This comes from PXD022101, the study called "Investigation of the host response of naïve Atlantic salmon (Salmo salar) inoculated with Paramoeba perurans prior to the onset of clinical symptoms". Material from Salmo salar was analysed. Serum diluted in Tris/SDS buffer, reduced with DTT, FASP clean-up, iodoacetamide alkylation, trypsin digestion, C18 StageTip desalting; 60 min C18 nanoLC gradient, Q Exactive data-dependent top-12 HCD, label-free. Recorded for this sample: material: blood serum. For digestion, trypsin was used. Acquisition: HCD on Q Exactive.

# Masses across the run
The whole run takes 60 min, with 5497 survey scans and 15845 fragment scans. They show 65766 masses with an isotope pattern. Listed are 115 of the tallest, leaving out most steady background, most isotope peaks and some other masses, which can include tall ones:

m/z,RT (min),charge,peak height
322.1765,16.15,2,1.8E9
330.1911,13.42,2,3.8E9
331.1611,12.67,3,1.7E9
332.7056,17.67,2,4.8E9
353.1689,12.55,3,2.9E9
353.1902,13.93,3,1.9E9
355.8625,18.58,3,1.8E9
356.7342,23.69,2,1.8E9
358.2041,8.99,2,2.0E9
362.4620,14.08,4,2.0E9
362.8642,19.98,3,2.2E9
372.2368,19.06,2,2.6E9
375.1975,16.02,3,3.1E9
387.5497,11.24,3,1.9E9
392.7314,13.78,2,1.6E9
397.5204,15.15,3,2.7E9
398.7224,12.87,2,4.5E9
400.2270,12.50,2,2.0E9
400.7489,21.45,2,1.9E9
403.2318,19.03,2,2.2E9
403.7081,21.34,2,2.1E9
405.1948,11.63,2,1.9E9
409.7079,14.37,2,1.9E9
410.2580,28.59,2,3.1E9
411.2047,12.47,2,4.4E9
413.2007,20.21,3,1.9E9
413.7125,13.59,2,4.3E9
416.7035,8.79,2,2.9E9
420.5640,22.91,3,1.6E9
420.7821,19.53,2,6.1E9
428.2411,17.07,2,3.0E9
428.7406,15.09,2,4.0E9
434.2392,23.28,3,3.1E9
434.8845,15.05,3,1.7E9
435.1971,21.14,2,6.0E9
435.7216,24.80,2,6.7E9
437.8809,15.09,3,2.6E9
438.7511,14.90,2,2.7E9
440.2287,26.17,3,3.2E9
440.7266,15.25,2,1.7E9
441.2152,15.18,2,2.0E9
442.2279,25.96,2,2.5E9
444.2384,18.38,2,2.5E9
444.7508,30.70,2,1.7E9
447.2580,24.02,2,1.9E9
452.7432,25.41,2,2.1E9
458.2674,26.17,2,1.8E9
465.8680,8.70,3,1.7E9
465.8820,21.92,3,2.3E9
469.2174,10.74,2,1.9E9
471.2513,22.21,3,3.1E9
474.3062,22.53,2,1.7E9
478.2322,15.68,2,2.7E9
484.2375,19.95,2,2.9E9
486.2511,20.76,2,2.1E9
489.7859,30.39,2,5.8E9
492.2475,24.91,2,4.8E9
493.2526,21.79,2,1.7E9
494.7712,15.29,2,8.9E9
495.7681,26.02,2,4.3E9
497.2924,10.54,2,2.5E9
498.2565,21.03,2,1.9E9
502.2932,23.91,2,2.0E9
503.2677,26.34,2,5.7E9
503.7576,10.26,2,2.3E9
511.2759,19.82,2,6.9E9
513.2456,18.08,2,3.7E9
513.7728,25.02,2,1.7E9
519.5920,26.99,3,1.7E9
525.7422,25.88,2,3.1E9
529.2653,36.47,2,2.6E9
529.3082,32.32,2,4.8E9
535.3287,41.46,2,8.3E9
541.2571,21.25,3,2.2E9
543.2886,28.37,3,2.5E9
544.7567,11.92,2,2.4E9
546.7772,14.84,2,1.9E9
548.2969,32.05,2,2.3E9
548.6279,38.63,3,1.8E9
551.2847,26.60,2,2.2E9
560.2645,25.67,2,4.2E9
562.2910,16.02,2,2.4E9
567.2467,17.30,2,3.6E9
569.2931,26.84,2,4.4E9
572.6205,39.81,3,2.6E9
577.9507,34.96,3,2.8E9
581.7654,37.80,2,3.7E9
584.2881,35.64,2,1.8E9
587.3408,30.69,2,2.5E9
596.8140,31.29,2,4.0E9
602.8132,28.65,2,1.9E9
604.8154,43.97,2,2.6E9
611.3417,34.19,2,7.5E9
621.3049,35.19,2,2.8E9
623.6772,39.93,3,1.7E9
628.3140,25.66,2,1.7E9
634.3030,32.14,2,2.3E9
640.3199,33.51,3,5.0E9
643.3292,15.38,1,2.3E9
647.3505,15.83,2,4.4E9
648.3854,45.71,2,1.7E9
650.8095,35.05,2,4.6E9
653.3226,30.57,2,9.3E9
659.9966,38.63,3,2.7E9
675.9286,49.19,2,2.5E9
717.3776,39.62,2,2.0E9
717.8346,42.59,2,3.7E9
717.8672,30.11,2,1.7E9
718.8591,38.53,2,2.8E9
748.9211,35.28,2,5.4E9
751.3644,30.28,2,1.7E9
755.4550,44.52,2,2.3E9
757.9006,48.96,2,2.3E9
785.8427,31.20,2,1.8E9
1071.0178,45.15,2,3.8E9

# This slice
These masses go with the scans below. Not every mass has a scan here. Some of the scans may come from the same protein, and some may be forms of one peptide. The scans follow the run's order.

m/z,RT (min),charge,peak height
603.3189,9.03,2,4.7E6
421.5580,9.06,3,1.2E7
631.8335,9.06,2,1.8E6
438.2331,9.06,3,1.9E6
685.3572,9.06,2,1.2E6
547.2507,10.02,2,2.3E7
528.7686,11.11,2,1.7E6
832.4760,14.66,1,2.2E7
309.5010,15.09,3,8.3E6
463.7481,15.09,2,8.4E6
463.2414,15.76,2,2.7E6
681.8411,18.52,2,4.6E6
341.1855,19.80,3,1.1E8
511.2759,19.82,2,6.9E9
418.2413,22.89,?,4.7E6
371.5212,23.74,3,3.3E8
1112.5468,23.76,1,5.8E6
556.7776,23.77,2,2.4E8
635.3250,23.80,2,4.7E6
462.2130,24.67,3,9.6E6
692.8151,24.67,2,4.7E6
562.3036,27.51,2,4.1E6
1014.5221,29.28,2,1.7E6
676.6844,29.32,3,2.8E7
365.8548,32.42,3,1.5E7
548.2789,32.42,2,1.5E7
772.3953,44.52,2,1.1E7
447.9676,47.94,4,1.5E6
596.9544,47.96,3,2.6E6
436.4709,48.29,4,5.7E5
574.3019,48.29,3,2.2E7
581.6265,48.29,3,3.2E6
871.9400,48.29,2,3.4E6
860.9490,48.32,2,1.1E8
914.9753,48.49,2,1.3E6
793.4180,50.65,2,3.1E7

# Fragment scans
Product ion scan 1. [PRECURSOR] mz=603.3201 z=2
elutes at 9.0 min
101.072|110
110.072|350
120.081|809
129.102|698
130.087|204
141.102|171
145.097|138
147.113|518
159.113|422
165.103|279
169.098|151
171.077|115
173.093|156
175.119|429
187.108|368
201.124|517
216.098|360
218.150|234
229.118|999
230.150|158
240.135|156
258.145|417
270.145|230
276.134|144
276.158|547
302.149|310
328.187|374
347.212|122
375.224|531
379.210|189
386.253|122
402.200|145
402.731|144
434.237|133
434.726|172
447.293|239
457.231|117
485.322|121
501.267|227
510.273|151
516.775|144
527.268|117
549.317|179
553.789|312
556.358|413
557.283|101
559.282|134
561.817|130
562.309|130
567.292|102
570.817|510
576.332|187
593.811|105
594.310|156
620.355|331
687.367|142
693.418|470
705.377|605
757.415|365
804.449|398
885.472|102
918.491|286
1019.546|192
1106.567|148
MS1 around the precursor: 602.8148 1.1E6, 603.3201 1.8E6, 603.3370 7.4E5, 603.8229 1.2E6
Labelled peaks: 129.10 is y1-18, 705.38 is y6, 147.11 is y1, 201.12 is y2-17, 159.11 is a2, 804.45 is y7, 187.11 is b2, 553.79 is y10(2+), 918.49 is y8, 447.29 is y4, 218.15 is y2, 270.15 is b3-18, 501.27 is b5, 130.09 is y1-17, 1019.55 is y9, 576.33 is y5, 169.10 is b2-18, 510.27 is y9(2+), 1106.57 is y10, 402.20 is b4, 402.73 is y7(2+), 687.37 is y6-18
Ranking:
1) VSTNVEETKAK (0.99)
From: Apolipoprotein A-I (APOA1, B5XBH3)

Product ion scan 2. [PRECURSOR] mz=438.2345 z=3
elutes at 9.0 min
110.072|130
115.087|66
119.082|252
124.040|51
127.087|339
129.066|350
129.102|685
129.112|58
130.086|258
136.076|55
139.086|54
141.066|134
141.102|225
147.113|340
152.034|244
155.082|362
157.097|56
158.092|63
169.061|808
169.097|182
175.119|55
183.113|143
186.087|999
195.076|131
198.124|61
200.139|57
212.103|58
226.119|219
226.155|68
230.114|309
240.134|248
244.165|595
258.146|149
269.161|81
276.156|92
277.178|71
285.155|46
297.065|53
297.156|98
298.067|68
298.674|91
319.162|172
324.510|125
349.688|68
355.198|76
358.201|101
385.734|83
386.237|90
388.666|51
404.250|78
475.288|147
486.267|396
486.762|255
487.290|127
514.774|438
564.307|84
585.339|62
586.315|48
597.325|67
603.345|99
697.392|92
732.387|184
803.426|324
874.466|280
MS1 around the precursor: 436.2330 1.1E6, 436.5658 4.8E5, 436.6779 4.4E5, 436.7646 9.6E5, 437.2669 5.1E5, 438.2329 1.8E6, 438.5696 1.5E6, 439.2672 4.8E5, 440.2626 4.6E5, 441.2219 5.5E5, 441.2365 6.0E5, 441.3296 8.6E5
Labelled peaks: 186.09 is b2, 169.06 is b2-17, 129.10 is y1-18, 514.77 is y10(2+), 486.27 is y9(2+), 155.08 is internal-GP, 147.11 is y1, 127.09 is internal-GP-28, 803.43 is y7, 874.47 is y8, 130.09 is y1-17, 240.13 is internal-PAA, 141.10 is internal-PA-28, 226.12 is internal-GPA, 732.39 is y6, 169.10 is internal-PA, 258.15 is y2-18, 475.29 is y4, 603.35 is y5, 297.16 is internal-GPAA, 276.16 is y2, 386.24 is y3-18, 564.31 is y11(2+), 404.25 is y3, 158.09 is a2, 585.34 is y5-18, 200.14 is internal-AK, 157.10 is internal-VG, 586.32 is y5-17, 285.16 is b3
Ranking:
1) GQVGPAAEQAKEK (0.99)
From: Apolipoprotein A-I (APOA1, B5XBH3)

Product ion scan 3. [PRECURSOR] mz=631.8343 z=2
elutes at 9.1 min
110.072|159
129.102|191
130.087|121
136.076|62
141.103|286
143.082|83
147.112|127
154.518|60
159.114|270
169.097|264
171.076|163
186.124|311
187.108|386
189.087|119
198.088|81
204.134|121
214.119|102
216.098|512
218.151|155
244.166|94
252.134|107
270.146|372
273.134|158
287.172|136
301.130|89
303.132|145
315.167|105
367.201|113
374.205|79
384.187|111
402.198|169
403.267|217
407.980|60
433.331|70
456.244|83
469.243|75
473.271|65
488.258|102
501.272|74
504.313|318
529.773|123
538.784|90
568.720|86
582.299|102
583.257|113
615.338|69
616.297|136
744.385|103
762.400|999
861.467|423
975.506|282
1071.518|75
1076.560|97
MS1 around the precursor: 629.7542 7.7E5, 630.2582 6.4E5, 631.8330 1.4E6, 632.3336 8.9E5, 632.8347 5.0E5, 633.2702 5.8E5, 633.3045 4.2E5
Against scan 1, this peptide measures about 57.03 Da heavier. The peaks in common include that scan's b2, b4, b5, y1 and y2. Moved by the same mass: scan 1's y4 to 504.31, y6 to 762.40, y7 to 861.47, y8 to 975.51, y9 to 1076.56.
Labelled peaks: 762.40 is y6, 216.10 is internal-TN, 861.47 is y7, 187.11 is b2, 270.15 is b3-18, 504.31 is y4, 186.12 is internal-NV-28, 975.51 is y8, 159.11 is a2, 169.10 is b2-18, 403.27 is y3, 129.10 is y1-18, 402.20 is b4, 171.08 is internal-ST-18, 218.15 is y2, 303.13 is internal-STN, 287.17 is internal-TK[Carbamidomethyl], 147.11 is y1, 529.77 is y9-18(2+), 130.09 is y1-17, 189.09 is internal-ST, 384.19 is b4-18, 315.17 is internal-TNV, 744.39 is y6-18, 488.26 is y8(2+), 582.30 is y10(2+), 214.12 is internal-NV, 1076.56 is y9, 538.78 is y9(2+), 198.09 is internal-TN-18, 374.21 is a4, 501.27 is b5, 473.27 is a5
Ranking:
1) VSTNVEETK[Carbamidomethyl]AK (0.90)
From: Apolipoprotein A-I (APOA1, B5XBH3)

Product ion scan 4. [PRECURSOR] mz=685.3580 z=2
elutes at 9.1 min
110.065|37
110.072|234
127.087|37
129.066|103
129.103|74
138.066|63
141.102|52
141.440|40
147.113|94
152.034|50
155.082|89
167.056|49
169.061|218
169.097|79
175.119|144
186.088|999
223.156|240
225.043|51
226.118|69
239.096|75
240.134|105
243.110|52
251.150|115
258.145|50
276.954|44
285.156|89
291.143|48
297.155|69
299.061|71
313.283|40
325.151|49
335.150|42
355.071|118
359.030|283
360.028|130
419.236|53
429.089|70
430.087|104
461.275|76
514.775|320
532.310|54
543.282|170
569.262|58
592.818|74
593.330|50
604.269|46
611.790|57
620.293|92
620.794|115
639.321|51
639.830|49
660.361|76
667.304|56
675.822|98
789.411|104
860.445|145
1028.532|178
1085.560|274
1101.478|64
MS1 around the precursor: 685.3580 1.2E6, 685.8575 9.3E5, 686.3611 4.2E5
Relative to scan 2, the neutral mass is about 57.02 Da heavier. Recurring here: that scan's b2, b3 and y1. Moved by the same mass, divided by the ion's charge: that scan's y3 to 461.28, y4 to 532.31, y6 to 789.41, y7 to 860.45, y9(2+) to 514.78.
Labelled peaks: 186.09 is b2, 514.78 is y9(2+), 1085.56 is y10, 169.06 is b2-17, 1028.53 is y9, 543.28 is y10(2+), 860.45 is y7, 240.13 is internal-PAA, 789.41 is y6, 147.11 is y1, 155.08 is internal-GP, 285.16 is b3, 169.10 is internal-PA, 461.28 is y3, 592.82 is y11(2+), 129.10 is y1-18, 226.12 is internal-GPA, 297.16 is internal-GPAA, 532.31 is y4, 141.10 is internal-PA-28, 258.15 is y2-18, 325.15 is b4-17, 127.09 is internal-GP-28
Ranking:
1) GQVGPAAEQAK[Carbamidomethyl]EK (0.75)
From: Apolipoprotein A-I (APOA1, B5XBH3), if the peptide is right

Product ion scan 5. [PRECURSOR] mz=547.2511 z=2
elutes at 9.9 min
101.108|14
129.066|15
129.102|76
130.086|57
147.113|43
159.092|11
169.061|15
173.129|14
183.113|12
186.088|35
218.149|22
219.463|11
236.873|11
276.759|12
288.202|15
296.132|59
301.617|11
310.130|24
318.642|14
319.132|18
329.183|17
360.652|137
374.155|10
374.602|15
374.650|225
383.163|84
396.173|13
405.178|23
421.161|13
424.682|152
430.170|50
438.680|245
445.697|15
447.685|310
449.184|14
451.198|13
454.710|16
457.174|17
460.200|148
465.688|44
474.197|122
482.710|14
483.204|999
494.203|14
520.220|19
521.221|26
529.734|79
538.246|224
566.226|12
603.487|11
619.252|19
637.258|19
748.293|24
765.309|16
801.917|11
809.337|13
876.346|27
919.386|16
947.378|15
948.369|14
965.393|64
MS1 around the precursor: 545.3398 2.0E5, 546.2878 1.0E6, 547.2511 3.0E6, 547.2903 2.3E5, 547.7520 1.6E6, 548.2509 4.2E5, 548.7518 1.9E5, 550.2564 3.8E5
Against scan 2, this peptide measures about 219.19 Da lighter. The peaks in common include scan 2's b2 and y1. Moved by the same mass, divided by the ion's charge: that scan's y10(2+) to 405.18 (y8(2+) here), y11(2+) to 454.71 (y9(2+) here).
Labelled peaks: 538.25 is parent-18(2+), 129.10 is y1-18, 130.09 is y1-17, 147.11 is y1, 186.09 is b2, 876.35 is b9, 748.29 is b8, 405.18 is y8(2+), 218.15 is y2, 637.26 is y6-18, 319.13 is y6-18(2+), 329.18 is y3-17, 919.39 is a10, 454.71 is y9(2+), 947.38 is b10, 169.06 is b2-17, 445.70 is y9-18(2+), 101.11 is K immonium, 809.34 is y8, 396.17 is y8-18(2+), 566.23 is y5-18
Ranking:
1) GQVGPAAEQAK plus a calcium ion in place of two protons (+37.947 Da), site not determined (0.55)
From: Apolipoprotein A-I (APOA1, B5XBH3), if the peptide is right

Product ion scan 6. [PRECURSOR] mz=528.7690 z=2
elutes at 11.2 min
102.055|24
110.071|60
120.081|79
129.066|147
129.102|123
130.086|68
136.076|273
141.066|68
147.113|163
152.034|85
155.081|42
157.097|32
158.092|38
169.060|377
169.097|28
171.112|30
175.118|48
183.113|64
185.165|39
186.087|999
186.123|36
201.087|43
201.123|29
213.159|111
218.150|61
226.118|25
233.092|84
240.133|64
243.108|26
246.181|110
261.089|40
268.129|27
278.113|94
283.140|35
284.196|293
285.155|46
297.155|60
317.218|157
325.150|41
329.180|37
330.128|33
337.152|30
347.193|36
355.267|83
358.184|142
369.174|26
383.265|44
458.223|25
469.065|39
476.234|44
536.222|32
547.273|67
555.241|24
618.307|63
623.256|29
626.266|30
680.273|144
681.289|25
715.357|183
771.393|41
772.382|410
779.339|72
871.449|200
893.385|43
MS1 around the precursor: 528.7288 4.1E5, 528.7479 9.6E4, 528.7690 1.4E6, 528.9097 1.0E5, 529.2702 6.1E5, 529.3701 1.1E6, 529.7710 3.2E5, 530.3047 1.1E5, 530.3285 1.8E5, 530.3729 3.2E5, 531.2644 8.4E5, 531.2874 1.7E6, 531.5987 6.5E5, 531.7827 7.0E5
Against scan 2, this peptide measures about 256.16 Da lighter. The peaks in common include that scan's b2, b3 and y1. Moved by the same mass, divided by the ion's charge: that scan's y5 to 347.19 (y3 here), y6 to 476.23 (y4 here), y7 to 547.27 (y5 here), y8 to 618.31 (y6 here), y9(2+) to 358.18 (y7(2+) here).
Labelled peaks: 186.09 is b2, 772.38 is y8, 169.06 is b2-17, 871.45 is y9, 715.36 is y7, 147.11 is y1, 358.18 is y7(2+), 129.10 is y1-18, 130.09 is y1-17, 547.27 is y5, 240.13 is internal-PAA, 618.31 is y6, 218.15 is y2, 297.16 is internal-GPAA, 285.16 is b3, 476.23 is y4, 201.09 is internal-AE, 155.08 is internal-GP, 325.15 is b4-17, 158.09 is a2, 329.18 is y3-18, 347.19 is y3, 330.13 is internal-AEQ[Deamidated], 157.10 is internal-VG, 201.12 is y2-17, 169.10 is internal-PA, 268.13 is b3-17, 369.17 is internal-PAAE, 458.22 is y4-18, 226.12 is internal-GPA, 102.06 is E immonium
Ranking:
1) GQVGPAAEQ[Deamidated]AK (0.99)
From: Apolipoprotein A-I (APOA1, B5XBH3)

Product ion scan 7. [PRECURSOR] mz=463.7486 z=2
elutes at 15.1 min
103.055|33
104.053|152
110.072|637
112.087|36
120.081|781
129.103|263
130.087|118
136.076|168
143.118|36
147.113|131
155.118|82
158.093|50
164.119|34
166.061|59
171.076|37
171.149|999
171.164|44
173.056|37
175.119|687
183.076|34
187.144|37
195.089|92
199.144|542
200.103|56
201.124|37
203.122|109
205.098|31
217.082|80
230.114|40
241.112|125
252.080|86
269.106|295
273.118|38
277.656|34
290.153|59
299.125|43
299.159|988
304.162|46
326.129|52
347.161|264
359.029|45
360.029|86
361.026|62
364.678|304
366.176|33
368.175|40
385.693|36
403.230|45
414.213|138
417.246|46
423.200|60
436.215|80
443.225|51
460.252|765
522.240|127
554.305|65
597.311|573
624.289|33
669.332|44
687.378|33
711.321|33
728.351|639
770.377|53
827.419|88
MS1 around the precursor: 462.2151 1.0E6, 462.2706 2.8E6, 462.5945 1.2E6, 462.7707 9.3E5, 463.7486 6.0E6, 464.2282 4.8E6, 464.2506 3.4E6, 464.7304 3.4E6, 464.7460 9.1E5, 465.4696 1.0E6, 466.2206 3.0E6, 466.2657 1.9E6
Labelled peaks: 171.15 is a2, 299.16 is y5(2+), 460.25 is y4, 175.12 is y1, 728.35 is y6, 110.07 is H immonium, 597.31 is y5, 199.14 is b2, 364.68 is y6(2+), 269.11 is internal-MH, 104.05 is M immonium, 414.21 is y7(2+), 241.11 is internal-MH-28, 195.09 is internal-HG, 827.42 is y7, 423.20 is internal-HGLD, 290.15 is y5-18(2+), 326.13 is internal-MHG, 443.23 is y4-17, 158.09 is y1-17, 403.23 is y3, 368.18 is internal-VMH, 273.12 is y2-17, 112.09 is R-17 immonium, 711.32 is y6-17
Ranking:
1) VVMHGLDR (0.99)
From: a variant or close relative of Hemoglobin subunit beta (hbb, Q91473)

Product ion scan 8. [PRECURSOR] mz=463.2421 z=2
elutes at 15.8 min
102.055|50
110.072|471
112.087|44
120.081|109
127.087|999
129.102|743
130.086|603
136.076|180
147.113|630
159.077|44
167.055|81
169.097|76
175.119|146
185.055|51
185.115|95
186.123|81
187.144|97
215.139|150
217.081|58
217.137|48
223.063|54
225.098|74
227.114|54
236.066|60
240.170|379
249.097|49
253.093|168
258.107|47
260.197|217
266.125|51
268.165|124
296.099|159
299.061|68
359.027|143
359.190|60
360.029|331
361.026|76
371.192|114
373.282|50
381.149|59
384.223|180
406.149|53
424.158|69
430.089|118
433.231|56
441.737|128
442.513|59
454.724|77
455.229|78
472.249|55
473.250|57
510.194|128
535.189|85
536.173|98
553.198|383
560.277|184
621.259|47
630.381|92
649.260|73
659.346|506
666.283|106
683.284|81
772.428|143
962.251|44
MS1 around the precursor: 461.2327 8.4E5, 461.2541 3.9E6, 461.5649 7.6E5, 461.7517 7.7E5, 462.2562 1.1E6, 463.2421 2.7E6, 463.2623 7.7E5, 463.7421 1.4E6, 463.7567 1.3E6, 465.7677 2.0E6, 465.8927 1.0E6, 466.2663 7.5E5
Labelled peaks: none
Ranking: no confident match

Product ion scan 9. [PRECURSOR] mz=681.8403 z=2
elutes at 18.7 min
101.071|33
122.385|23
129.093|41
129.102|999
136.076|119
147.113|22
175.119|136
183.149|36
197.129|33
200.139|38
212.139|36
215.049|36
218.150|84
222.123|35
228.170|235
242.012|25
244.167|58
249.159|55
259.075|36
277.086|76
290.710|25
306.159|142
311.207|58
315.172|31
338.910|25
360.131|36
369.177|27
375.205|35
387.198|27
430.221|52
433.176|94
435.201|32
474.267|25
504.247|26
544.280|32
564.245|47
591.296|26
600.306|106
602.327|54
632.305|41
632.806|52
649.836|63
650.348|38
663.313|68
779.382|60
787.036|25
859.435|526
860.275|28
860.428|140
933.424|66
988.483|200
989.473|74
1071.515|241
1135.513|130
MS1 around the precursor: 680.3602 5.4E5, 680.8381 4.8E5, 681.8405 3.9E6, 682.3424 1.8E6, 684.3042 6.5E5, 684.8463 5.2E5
Labelled peaks: 859.44 is y7, 1071.52 is y9-64, 228.17 is b2, 988.48 is y8, 306.16 is y2, 175.12 is y1, 1135.51 is y9, 600.31 is y10-64(2+), 663.31 is y5, 311.21 is b3-64, 632.81 is y10(2+)+i, 430.22 is y7(2+), 564.25 is y4, 632.31 is y10(2+), 375.21 is b3, 435.20 is y3, 504.25 is b4
Ranking:
1) VKM[Oxidation]EPVVEEMR (0.99)
From: Apolipoprotein A-I (APOA1, B5XBH3)

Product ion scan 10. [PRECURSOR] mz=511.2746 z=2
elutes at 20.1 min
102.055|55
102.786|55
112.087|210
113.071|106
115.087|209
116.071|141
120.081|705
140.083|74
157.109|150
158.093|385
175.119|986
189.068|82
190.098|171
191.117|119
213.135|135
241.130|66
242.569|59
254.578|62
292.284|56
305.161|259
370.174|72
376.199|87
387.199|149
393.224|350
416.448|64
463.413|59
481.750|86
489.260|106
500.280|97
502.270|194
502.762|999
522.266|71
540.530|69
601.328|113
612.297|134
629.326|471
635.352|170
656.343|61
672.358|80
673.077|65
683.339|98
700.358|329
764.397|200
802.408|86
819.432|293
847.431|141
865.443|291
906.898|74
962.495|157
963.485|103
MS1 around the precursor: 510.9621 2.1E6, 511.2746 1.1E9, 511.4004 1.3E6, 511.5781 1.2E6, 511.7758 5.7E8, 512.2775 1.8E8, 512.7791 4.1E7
Labelled peaks: 502.76 is parent-17(2+), 175.12 is y1, 120.08 is F immonium, 629.33 is b5, 158.09 is y1-17, 393.22 is y3, 700.36 is b6, 819.43 is a7, 865.44 is y7, 305.16 is y2-17, 112.09 is R-17 immonium, 764.40 is y6, 502.27 is parent-18(2+), 635.35 is y5, 157.11 is y1-18, 387.20 is b3, 847.43 is b7, 612.30 is b5-17, 601.33 is a5, 683.34 is b6-17, 500.28 is b4, 376.20 is y3-17, 370.17 is b3-17, 522.27 is y4, 241.13 is b2-17, 102.06 is E immonium
Ranking:
1) RTELEAFR (0.99)
From: Apolipoprotein A-I (APOA1, B5XBH3)

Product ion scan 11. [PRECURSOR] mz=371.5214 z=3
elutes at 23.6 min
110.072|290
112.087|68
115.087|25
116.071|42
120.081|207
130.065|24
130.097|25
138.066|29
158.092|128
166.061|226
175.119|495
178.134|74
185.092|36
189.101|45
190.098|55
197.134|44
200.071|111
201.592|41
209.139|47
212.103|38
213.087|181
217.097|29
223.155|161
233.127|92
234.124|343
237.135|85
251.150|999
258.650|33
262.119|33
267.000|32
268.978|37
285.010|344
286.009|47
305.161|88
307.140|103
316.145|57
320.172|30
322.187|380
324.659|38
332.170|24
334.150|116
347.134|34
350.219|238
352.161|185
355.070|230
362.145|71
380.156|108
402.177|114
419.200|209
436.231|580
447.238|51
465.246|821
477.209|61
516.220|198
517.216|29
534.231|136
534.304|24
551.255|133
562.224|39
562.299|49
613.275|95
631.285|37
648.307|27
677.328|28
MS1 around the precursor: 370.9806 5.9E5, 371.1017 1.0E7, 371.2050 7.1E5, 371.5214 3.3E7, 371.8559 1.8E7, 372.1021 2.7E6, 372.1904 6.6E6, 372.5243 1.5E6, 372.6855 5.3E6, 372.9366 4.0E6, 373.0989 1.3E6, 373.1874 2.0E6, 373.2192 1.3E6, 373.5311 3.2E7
Labelled peaks: 251.15 is b2, 465.25 is b4, 436.23 is y3, 175.12 is y1, 322.19 is y2, 234.12 is internal-NF-28, 110.07 is H immonium, 350.22 is b3, 419.20 is y3-17, 120.08 is F immonium, 352.16 is internal-HVD, 213.09 is internal-DP, 223.16 is a2, 534.23 is y4-17, 551.26 is y4, 158.09 is y1-17, 233.13 is b4(2+), 305.16 is y2-17, 237.14 is internal-HV, 112.09 is R-17 immonium, 316.15 is y5-17(2+), 447.24 is b4-18, 562.30 is b5, 209.14 is internal-HV-28, 324.66 is y5(2+), 631.29 is y5-17, 185.09 is internal-DP-28, 262.12 is internal-NF, 677.33 is b6, 648.31 is y5, 534.30 is a5
Ranking:
1) LHVDPDNFR (0.99)
From: Hemoglobin subunit beta (hbb, Q91473) (or a close relative)

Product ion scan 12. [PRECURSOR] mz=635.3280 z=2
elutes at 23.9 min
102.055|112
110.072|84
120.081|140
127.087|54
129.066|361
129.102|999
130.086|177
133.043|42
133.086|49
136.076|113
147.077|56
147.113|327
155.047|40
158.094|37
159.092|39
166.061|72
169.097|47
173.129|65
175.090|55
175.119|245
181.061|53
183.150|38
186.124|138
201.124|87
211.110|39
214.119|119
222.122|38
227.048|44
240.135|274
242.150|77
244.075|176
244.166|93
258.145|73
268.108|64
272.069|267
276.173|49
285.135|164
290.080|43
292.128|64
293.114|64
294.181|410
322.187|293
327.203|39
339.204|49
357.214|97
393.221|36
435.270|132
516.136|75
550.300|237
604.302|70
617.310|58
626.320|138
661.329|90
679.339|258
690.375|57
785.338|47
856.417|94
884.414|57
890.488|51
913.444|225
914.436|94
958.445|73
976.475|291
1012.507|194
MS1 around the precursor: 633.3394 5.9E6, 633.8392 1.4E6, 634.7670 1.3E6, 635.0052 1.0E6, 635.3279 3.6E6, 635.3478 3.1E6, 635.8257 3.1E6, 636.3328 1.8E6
Labelled peaks: 129.10 is y1-18, 294.18 is y2, 147.11 is y1, 976.48 is b9, 240.14 is b2-18, 913.44 is y8, 1012.51 is y9, 130.09 is y1-17, 120.08 is F immonium, 626.32 is parent-18(2+), 102.06 is a1, 357.21 is b3, 856.42 is y7, 258.15 is b2, 276.17 is y2-18, 339.20 is b3-18
Ranking:
1) EKVGPLTNDFK with a sodium ion in place of a proton (+21.982 Da) (unlocalised) (0.90)
From: Apolipoprotein A-I (APOA1, B5XBH3)

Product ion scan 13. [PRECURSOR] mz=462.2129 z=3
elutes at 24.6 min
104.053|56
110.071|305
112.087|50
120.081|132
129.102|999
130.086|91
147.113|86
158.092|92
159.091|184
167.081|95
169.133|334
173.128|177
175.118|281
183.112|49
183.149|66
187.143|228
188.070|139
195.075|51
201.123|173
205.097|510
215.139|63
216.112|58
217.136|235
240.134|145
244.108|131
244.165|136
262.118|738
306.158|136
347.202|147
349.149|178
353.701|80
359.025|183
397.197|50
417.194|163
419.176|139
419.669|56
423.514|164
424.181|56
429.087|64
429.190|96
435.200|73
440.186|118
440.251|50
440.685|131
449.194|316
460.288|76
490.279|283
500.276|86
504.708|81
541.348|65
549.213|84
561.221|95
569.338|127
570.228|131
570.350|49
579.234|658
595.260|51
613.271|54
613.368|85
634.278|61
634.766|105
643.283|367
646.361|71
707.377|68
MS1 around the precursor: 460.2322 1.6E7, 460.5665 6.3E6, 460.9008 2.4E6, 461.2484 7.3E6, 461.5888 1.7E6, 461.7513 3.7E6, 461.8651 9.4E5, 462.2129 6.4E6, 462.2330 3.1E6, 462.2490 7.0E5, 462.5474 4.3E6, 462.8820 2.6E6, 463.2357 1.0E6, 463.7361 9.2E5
Against scan 9, this peptide measures about 21.95 Da heavier. The peaks in common include scan 9's y1, y2 and y3. Moved by the same mass, divided by the ion's charge: scan 9's y10(2+) to 643.28.
Labelled peaks: 579.23 is y9(2+), 643.28 is y10(2+), 449.19 is y7(2+), 175.12 is y1, 417.19 is y3-18, 306.16 is y2, 440.69 is y7-18(2+)+i, 570.23 is y9-18(2+), 440.19 is y7-18(2+), 634.77 is y10-17(2+), 429.19 is y10(3+), 158.09 is y1-17, 504.71 is y8-18(2+), 435.20 is y3, 634.28 is y10-18(2+), 104.05 is M immonium, 112.09 is R-17 immonium
Ranking:
1) VKMEPVVEEMR with a calcium ion in place of two protons (+37.947 Da) (unlocalised) (0.90)
From: Apolipoprotein A-I (APOA1, B5XBH3)

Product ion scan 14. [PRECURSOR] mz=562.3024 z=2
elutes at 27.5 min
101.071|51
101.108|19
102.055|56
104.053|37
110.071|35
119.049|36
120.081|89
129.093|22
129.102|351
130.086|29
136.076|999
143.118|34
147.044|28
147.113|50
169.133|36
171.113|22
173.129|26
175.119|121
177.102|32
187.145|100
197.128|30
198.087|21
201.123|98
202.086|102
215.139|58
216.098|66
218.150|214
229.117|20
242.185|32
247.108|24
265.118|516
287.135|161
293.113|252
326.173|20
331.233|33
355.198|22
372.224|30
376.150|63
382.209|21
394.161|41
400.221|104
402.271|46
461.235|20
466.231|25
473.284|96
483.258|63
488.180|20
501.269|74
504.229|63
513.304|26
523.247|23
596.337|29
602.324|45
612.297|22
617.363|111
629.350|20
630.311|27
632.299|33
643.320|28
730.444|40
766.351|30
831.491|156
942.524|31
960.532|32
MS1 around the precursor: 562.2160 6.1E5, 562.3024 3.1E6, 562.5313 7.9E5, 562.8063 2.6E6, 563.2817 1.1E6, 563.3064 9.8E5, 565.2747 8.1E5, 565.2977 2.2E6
Labelled peaks: 136.08 is Y immonium, 265.12 is a2, 293.11 is b2, 218.15 is y2, 287.14 is internal-SQA, 831.49 is y8, 617.36 is y6, 400.22 is internal-ISQA, 187.15 is internal-TI-28, 201.12 is y2-17, 216.10 is internal-SQ, 376.15 is b3-18, 215.14 is internal-TI, 102.06 is E immonium, 101.07 is Q immonium, 402.27 is y4, 394.16 is b3, 730.44 is y7, 331.23 is y3, 960.53 is y9, 242.19 is internal-IK, 942.52 is y9-18, 197.13 is internal-TI-18, 513.30 is y5-17, 198.09 is internal-SQ-18, 101.11 is K immonium
Ranking:
1) YETISQAIKA (0.99)
From: Apolipoprotein A-I (APOA1, B5XBH3)

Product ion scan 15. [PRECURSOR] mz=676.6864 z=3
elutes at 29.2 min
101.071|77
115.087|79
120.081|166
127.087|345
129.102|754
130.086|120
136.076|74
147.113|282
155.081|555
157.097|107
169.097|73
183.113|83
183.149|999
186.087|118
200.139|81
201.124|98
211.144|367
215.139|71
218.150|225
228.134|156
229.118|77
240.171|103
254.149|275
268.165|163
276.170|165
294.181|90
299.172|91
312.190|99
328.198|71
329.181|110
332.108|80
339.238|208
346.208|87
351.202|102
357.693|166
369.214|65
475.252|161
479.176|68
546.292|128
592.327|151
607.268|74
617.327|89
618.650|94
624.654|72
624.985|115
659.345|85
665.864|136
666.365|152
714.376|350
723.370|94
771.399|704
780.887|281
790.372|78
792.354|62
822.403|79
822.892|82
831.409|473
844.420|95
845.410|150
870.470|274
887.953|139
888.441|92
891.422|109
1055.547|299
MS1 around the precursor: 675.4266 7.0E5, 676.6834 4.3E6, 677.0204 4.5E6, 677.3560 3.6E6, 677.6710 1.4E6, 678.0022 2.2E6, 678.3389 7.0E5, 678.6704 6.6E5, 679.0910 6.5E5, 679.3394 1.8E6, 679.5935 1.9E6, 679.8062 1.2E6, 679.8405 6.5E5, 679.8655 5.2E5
Labelled peaks: 183.15 is internal-PL-28, 129.10 is a2, 771.40 is y8, 155.08 is internal-GP, 831.41 is y16(2+), 211.14 is internal-PL, 714.38 is y7, 127.09 is internal-GP-28, 1055.55 is y11, 147.11 is y1, 780.89 is y15(2+), 254.15 is b3, 870.47 is y9, 218.15 is y2, 357.69 is y7(2+), 120.08 is F immonium, 276.17 is internal-FK, 268.17 is internal-GPL, 475.25 is y4, 228.13 is internal-QV, 666.37 is y13(2+)+i, 592.33 is y12(2+), 845.41 is b8, 887.95 is y17(2+), 665.86 is y13(2+), 546.29 is y5, 130.09 is y1-17, 186.09 is internal-GQ, 624.99 is y18(3+)+i, 329.18 is y3-17, 157.10 is b2, 312.19 is internal-PLT, 201.12 is y2-17, 723.37 is y14(2+), 294.18 is internal-PLT-18, 617.33 is y6, 346.21 is y3, 822.89 is y16-17(2+), 200.14 is y2-18, 332.11 is internal-TN[Deamidated]D, 822.40 is y16-18(2+), 101.07 is Q immonium, 169.10 is internal-PA, 624.65 is y18(3+), 215.14 is internal-LT, 328.20 is y3-18, 479.18 is internal-TN[Deamidated]DF, 369.21 is internal-GPLT
Ranking:
1) VGPLTN[Deamidated]DFKGQVGPAAEQAK (0.98)
From: Apolipoprotein A-I (APOA1, B5XBH3)

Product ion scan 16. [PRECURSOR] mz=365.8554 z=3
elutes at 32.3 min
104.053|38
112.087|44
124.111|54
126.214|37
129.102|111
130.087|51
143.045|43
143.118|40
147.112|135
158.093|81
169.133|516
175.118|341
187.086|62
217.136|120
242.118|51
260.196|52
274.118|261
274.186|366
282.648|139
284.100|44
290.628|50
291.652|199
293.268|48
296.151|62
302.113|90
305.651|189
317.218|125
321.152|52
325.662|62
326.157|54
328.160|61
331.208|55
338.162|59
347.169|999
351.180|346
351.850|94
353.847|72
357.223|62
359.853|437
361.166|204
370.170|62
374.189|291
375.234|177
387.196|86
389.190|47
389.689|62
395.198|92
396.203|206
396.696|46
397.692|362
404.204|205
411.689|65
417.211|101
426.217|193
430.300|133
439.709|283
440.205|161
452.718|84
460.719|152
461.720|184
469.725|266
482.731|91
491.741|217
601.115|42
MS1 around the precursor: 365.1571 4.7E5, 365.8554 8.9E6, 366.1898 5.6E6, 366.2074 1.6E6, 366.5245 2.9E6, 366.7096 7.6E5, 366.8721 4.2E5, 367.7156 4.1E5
Labelled peaks: 359.85 is parent-18(3+), 274.19 is y2, 175.12 is y1, 491.74 is y8(2+), 426.22 is y7(2+), 375.23 is y3, 217.14 is a2, 417.21 is y7-18(2+), 482.73 is y8-18(2+), 158.09 is y1-17, 357.22 is y3-18, 328.16 is y8(3+), 321.15 is y5(2+), 112.09 is R-17 immonium, 104.05 is M immonium
Ranking:
1) LMPIVETVR plus a calcium ion in place of two protons (+37.947 Da), site not determined (0.90)
From: Apolipoprotein A-I (APOA1, B5XBH3)

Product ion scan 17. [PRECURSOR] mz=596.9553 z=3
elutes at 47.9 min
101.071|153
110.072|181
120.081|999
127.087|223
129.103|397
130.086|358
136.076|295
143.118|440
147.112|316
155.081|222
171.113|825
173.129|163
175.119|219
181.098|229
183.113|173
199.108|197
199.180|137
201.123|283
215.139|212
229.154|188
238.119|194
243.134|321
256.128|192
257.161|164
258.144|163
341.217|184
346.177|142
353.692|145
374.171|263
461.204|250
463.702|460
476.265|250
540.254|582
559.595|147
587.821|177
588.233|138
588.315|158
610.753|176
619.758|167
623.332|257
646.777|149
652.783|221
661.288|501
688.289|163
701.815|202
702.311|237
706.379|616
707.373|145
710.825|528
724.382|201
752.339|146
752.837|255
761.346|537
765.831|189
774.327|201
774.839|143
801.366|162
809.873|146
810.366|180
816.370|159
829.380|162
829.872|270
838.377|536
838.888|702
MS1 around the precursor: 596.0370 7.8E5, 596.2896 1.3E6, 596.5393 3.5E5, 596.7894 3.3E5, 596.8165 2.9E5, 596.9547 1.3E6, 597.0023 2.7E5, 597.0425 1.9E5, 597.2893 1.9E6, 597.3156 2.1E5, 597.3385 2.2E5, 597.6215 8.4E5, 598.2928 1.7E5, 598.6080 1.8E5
Labelled peaks: 120.08 is F immonium, 171.11 is b2, 540.25 is y14(3+), 761.35 is y13(2+), 838.38 is y15(2+), 710.83 is y12(2+), 661.29 is y11(2+), 143.12 is a2, 129.10 is y1-18, 130.09 is y1-17, 147.11 is y1, 201.12 is internal-TV, 829.87 is y15-17(2+), 752.84 is y13-17(2+), 702.31 is y12-17(2+), 181.10 is internal-PT-18, 127.09 is internal-GP-28, 155.08 is internal-GP, 701.82 is y12-18(2+), 199.11 is internal-PT, 238.12 is internal-GPT-18, 256.13 is internal-GPT, 183.11 is internal-TV-18, 257.16 is y2-18, 173.13 is internal-TV-28, 258.14 is y2-17, 829.38 is y15-18(2+), 801.37 is y14-17(2+), 101.07 is Q immonium, 809.87 is y14(2+), 752.34 is y13-18(2+)
Ranking:
1) LGPTVFSADIQEAFQK plus a calcium ion in place of two protons (+37.947 Da), site not determined (0.40)
From: Hemoglobin subunit beta (hbb, Q91473) (or a close relative), if the peptide is right

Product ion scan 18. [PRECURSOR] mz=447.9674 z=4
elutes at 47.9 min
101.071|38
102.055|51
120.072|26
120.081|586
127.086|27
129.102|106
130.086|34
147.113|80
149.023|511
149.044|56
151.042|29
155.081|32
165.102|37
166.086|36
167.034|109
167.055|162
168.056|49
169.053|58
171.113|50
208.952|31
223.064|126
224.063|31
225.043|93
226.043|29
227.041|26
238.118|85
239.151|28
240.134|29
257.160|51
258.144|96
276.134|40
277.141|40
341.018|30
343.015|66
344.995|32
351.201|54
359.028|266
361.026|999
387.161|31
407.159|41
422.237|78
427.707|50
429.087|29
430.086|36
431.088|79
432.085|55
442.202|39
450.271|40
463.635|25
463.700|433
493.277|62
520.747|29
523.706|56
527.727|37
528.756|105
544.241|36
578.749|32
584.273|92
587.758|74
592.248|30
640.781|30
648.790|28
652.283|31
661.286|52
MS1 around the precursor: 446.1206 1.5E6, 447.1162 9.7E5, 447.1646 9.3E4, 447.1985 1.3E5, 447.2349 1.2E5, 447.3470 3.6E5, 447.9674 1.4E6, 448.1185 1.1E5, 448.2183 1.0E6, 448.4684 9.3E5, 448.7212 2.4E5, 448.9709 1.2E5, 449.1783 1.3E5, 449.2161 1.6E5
Labelled peaks: 120.08 is F immonium, 129.10 is y1-18, 258.14 is y2-17, 147.11 is y1, 422.24 is y3, 587.76 is y10(2+), 493.28 is y4, 351.20 is b4-18, 661.29 is y11(2+), 102.06 is E immonium, 257.16 is y2-18, 171.11 is b2, 450.27 is b5-18, 101.07 is Q immonium, 544.24 is y9(2+), 130.09 is y1-17, 578.75 is y10-18(2+), 652.28 is y11-18(2+)
Ranking:
1) LGPTVFSADIQEAFQK plus a calcium ion in place of two protons (+37.947 Da), site not determined (0.40)
From: Hemoglobin subunit beta (hbb, Q91473) (or a close relative), if the peptide is right

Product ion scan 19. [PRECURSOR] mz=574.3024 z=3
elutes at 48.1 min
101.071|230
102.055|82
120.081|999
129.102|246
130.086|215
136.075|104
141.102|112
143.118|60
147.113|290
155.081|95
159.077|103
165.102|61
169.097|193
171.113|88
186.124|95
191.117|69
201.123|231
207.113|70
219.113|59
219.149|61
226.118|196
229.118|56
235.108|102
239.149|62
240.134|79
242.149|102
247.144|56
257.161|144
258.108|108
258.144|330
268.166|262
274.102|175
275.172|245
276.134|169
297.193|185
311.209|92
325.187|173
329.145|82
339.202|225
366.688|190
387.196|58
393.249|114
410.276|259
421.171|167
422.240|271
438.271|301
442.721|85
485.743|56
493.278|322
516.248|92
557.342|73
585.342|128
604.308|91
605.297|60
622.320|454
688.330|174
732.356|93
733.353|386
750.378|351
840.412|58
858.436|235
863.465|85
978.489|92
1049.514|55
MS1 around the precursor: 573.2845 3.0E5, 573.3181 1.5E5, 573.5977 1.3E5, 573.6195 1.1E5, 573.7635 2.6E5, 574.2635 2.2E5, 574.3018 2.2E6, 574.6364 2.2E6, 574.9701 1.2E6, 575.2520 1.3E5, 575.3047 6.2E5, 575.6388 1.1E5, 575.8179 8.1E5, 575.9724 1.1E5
Labelled peaks: 120.08 is F immonium, 622.32 is y5, 733.35 is y6-17, 750.38 is y6, 258.14 is y2-17, 493.28 is y4, 438.27 is b5, 147.11 is y1, 422.24 is y3, 268.17 is b3, 410.28 is a5, 129.10 is y1-18, 275.17 is y2, 858.44 is b9, 201.12 is internal-DI-28, 101.07 is Q immonium, 339.20 is b4, 130.09 is y1-17, 226.12 is internal-GPA, 169.10 is internal-PA, 366.69 is y6-18(2+), 274.10 is internal-SAD, 325.19 is internal-GPAV, 276.13 is internal-FQ, 421.17 is internal-FSAD, 257.16 is y2-18, 585.34 is b6, 141.10 is internal-PA-28, 258.11 is internal-QE, 159.08 is internal-SA, 242.15 is internal-IQ, 235.11 is internal-FS, 155.08 is internal-GP, 311.21 is a4, 978.49 is y8, 604.31 is y5-18, 171.11 is b2, 863.47 is y7, 102.06 is E immonium, 329.15 is internal-QEA, 557.34 is a6, 207.11 is internal-FS-28, 191.12 is internal-AF-28, 143.12 is a2, 605.30 is y5-17, 219.11 is internal-AF, 229.12 is internal-DI, 247.14 is y4(2+)
Ranking:
1) LGPAVFSADIQEAFQK (0.99)
From: a variant or close relative of Hemoglobin subunit beta (hbb, Q91473)

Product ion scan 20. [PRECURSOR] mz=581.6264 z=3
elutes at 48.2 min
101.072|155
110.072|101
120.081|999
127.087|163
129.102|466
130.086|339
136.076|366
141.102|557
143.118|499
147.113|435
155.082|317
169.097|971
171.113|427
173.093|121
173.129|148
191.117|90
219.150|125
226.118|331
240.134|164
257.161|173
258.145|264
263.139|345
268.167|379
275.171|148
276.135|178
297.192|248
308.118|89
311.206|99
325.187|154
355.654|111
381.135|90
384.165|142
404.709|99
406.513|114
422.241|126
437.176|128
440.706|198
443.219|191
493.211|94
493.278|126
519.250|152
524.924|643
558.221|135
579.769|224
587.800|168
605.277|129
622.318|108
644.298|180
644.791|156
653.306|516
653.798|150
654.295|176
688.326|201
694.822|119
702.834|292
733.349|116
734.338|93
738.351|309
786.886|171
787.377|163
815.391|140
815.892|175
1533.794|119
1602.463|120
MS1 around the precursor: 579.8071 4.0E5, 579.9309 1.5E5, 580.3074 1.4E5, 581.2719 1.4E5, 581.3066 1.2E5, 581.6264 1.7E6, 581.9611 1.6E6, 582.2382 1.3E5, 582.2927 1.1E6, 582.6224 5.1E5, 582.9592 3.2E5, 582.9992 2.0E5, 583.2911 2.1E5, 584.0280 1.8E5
Compared with scan 19, this peptide measures about 21.97 Da heavier. Recurring here: that scan's b2, b3, y1, y2, y3 and y4. Moved by the same mass: scan 19's y5 to 644.30.
Labelled peaks: 120.08 is F immonium, 524.92 is y14(3+), 653.31 is y11(2+), 143.12 is a2, 129.10 is y1-18, 147.11 is y1, 171.11 is b2, 268.17 is b3, 130.09 is y1-17, 226.12 is internal-GPA, 738.35 is y13(2+), 702.83 is y12(2+), 258.15 is y2-17, 579.77 is y10(2+), 443.22 is y7(2+), 644.30 is y5, 815.89 is y15(2+)+i, 257.16 is y2-18, 786.89 is y14(2+), 644.79 is y11-17(2+), 101.07 is Q immonium, 325.19 is internal-GPAV, 275.17 is y2, 815.39 is y15(2+), 493.28 is y4, 422.24 is y3
Ranking:
1) LGPAVFSADIQEAFQK with a sodium ion in place of a proton (+21.982 Da); the site is not settled (0.90)
From: a variant or close relative of Hemoglobin subunit beta (hbb, Q91473)

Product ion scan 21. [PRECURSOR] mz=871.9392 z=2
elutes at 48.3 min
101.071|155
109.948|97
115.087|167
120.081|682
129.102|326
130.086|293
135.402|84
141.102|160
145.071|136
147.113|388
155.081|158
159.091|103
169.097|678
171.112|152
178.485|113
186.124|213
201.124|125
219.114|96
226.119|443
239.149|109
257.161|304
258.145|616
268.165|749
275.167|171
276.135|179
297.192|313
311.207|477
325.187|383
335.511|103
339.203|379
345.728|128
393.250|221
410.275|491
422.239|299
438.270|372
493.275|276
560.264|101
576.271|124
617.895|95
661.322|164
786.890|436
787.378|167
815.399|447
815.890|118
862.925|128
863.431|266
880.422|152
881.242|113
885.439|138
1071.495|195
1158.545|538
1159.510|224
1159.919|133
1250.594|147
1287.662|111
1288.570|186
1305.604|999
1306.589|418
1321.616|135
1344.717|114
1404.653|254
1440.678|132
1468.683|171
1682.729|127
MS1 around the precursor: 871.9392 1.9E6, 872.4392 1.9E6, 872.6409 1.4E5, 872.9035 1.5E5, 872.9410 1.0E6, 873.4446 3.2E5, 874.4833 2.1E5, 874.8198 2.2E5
The same neutral mass as scan 20, at another charge and at about the same time. Recurring here: scan 20's b2, b3, y1, y2, y3, y4, y14(2+) and y15(2+).
Labelled peaks: 1305.60 is y11, 268.17 is b3, 120.08 is F immonium, 169.10 is internal-PA, 258.15 is y2-17, 1158.55 is y10, 410.28 is a5, 311.21 is a4, 815.40 is y15(2+), 226.12 is internal-GPA, 786.89 is y14(2+), 147.11 is y1, 325.19 is internal-GPAV, 339.20 is b4, 438.27 is b5, 129.10 is y1-18, 257.16 is y2-18, 422.24 is y3, 130.09 is y1-17, 493.28 is y4, 863.43 is parent-17(2+), 1404.65 is y12, 1071.50 is y9, 1288.57 is y11-17, 276.14 is internal-FQ, 275.17 is y2, 1468.68 is b14, 141.10 is internal-PA-28, 155.08 is internal-GP, 101.07 is Q immonium, 171.11 is b2, 1250.59 is b12, 885.44 is y7, 1321.62 is b13, 862.93 is parent-18(2+), 219.11 is internal-AF
Ranking:
1) LGPAVFSADIQEAFQK, carrying a sodium ion in place of a proton (+21.982 Da) at an undetermined site (0.90)
From: a variant or close relative of Hemoglobin subunit beta (hbb, Q91473)

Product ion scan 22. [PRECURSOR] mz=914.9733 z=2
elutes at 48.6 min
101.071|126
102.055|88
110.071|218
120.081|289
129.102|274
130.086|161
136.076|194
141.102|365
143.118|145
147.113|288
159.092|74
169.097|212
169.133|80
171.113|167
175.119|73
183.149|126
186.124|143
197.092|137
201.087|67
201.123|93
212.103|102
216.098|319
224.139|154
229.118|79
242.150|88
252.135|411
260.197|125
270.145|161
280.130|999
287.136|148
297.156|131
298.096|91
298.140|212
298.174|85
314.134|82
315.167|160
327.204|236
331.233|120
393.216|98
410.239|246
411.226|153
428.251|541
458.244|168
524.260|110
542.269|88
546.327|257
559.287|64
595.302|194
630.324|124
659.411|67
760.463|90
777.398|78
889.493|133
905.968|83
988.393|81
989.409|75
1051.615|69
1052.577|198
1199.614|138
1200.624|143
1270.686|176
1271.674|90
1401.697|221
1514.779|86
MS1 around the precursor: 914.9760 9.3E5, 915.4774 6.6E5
Labelled peaks: 428.25 is b3, 216.10 is internal-SQ, 120.08 is F immonium, 147.11 is y1, 129.10 is y1-18, 546.33 is y5, 410.24 is b3-18, 1401.70 is y12, 298.14 is b2-17, 1052.58 is y9, 136.08 is Y immonium, 1270.69 is y11, 130.09 is y1-17, 315.17 is b2, 411.23 is b3-17, 287.14 is internal-SQA, 1200.62 is y10+i, 1199.61 is y10, 889.49 is y8, 297.16 is b2-18, 101.07 is Q immonium, 260.20 is y2, 630.32 is b5, 331.23 is y3, 201.12 is internal-IS, 760.46 is y7, 102.06 is E immonium, 542.27 is b4-17, 1514.78 is y13, 905.97 is parent-18(2+), 777.40 is b6, 659.41 is y6, 559.29 is b4
Ranking:
1) [Carbamidomethyl]-EKLMAFYETISQAIK (0.20)
2) EK[Carbamidomethyl]LMAFYETISQAIK (0.15)
Positional isomers that this scan does not fully resolve.
From: Apolipoprotein A-I (APOA1, B5XBH3), if the peptide is right

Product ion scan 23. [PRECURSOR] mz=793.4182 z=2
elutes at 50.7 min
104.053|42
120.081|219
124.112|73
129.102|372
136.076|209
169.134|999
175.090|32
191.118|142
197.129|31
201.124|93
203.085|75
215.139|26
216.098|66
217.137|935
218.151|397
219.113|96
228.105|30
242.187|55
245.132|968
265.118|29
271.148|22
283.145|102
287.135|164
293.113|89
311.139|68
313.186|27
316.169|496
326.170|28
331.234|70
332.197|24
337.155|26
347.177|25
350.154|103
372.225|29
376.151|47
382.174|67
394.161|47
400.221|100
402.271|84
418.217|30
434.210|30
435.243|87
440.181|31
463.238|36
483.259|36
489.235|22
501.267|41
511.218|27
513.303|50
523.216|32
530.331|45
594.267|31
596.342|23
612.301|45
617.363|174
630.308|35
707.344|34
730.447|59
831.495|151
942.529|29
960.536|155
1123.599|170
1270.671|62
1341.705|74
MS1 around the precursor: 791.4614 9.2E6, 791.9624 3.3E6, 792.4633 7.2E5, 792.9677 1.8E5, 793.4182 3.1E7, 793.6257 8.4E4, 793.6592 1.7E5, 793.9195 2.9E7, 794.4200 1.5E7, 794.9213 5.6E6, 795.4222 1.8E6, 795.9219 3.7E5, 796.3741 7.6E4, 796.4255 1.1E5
Relative to scan 14, this peptide measures about 462.23 Da heavier. The peaks in common include that scan's y2, y3, y4, y6, y7, y8 and y9.
Labelled peaks: 245.13 is b2, 217.14 is a2, 316.17 is b3, 218.15 is y2, 120.08 is F immonium, 136.08 is Y immonium, 617.36 is y6, 1123.60 is y10, 287.14 is internal-SQA, 960.54 is y9, 831.50 is y8, 191.12 is internal-AF-28, 350.15 is internal-MAF, 283.15 is internal-FY-28, 400.22 is internal-ISQA, 219.11 is internal-AF, 201.12 is y2-17, 293.11 is internal-YE, 435.24 is a4, 402.27 is y4, 203.09 is internal-MA, 1341.71 is y12, 331.23 is y3, 311.14 is internal-FY, 382.17 is internal-AFY, 216.10 is internal-SQ, 1270.67 is y11, 730.45 is y7, 242.19 is internal-IK, 513.30 is y5-17, 394.16 is internal-YET, 376.15 is internal-YET-18, 530.33 is y5, 104.05 is M immonium, 463.24 is b4, 175.09 is internal-MA-28, 440.18 is internal-FYE, 197.13 is internal-TI-18, 265.12 is internal-YE-28, 942.53 is y9-18, 511.22 is internal-AFYE, 313.19 is internal-QAI, 215.14 is internal-TI
Ranking:
1) LMAFYETISQAIKA (0.99)
From: Apolipoprotein A-I (APOA1, B5XBH3)

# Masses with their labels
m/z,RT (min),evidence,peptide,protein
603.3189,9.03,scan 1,VSTNVEETKAK,APOA1
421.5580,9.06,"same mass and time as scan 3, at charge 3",VSTNVEETK[Carbamidomethyl]AK,APOA1
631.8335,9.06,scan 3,VSTNVEETK[Carbamidomethyl]AK,APOA1
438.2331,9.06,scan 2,GQVGPAAEQAKEK,APOA1
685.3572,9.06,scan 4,GQVGPAAEQAK[Carbamidomethyl]EK (uncertain),"APOA1, if the peptide is right"
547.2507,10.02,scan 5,GQVGPAAEQAK with a calcium ion in place of two protons (+37.947 Da) (unlocalised) (uncertain),"APOA1, if the peptide is right"
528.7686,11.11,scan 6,GQVGPAAEQ[Deamidated]AK,APOA1
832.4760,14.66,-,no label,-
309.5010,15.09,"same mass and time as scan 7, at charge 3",VVMHGLDR,a variant or close relative of hbb
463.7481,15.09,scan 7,VVMHGLDR,a variant or close relative of hbb
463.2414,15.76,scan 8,no label,-
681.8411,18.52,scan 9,VKM[Oxidation]EPVVEEMR,APOA1
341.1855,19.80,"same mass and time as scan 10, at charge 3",RTELEAFR,APOA1
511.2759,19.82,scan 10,RTELEAFR,APOA1
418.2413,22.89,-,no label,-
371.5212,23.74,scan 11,LHVDPDNFR,hbb (or a close relative)
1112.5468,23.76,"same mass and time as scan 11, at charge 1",LHVDPDNFR,hbb (or a close relative)
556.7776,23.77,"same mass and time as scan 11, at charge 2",LHVDPDNFR,hbb (or a close relative)
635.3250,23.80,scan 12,EKVGPLTNDFK + a sodium ion in place of a proton (+21.982 Da) (site open),APOA1
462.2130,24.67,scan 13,"VKMEPVVEEMR and a calcium ion in place of two protons (+37.947 Da), position not fixed by the fragments",APOA1
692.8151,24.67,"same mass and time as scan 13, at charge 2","VKMEPVVEEMR and a calcium ion in place of two protons (+37.947 Da), position not fixed by the fragments",APOA1
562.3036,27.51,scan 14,YETISQAIKA,APOA1
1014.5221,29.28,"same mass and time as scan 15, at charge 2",VGPLTN[Deamidated]DFKGQVGPAAEQAK,APOA1
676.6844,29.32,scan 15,VGPLTN[Deamidated]DFKGQVGPAAEQAK,APOA1
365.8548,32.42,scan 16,"LMPIVETVR and a calcium ion in place of two protons (+37.947 Da), position not fixed by the fragments",APOA1
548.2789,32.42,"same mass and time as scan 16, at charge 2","LMPIVETVR plus a calcium ion in place of two protons (+37.947 Da), site not determined",APOA1
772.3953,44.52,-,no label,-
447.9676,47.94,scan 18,"LGPTVFSADIQEAFQK, carrying a calcium ion in place of two protons (+37.947 Da) at an undetermined site (only a guess)","hbb (or a close relative), if the peptide is right"
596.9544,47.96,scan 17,"LGPTVFSADIQEAFQK and a calcium ion in place of two protons (+37.947 Da), position not fixed by the fragments (only a guess)","hbb (or a close relative), if the peptide is right"
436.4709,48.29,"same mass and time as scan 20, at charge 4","LGPAVFSADIQEAFQK, carrying a sodium ion in place of a proton (+21.982 Da) at an undetermined site",a variant or close relative of hbb
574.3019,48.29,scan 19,LGPAVFSADIQEAFQK,a variant or close relative of hbb
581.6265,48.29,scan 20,LGPAVFSADIQEAFQK + a sodium ion in place of a proton (+21.982 Da) (site open),a variant or close relative of hbb
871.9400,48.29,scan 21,LGPAVFSADIQEAFQK with a sodium ion in place of a proton (+21.982 Da); the site is not settled,a variant or close relative of hbb
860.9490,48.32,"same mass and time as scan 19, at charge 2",LGPAVFSADIQEAFQK,a variant or close relative of hbb
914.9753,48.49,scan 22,[Carbamidomethyl]-EKLMAFYETISQAIK (only a guess),"APOA1, if the peptide is right"
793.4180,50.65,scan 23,LMAFYETISQAIKA,APOA1

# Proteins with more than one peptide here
- Scans 1, 2, 3, 6, 9, 10, 12, 13, 14, 15, 16 and 23: 10 peptides of Apolipoprotein A-I (APOA1, B5XBH3). These scans cover residues 151-169, 172-191 and 225-262 of its 262 residues. Scans 4, 5 and 22 may belong here too.
- Scans 7, 11, 19, 20 and 21: 3 peptides of Hemoglobin subunit beta (hbb, Q91473) or of its close relatives. Scans 17 and 18 may belong here too.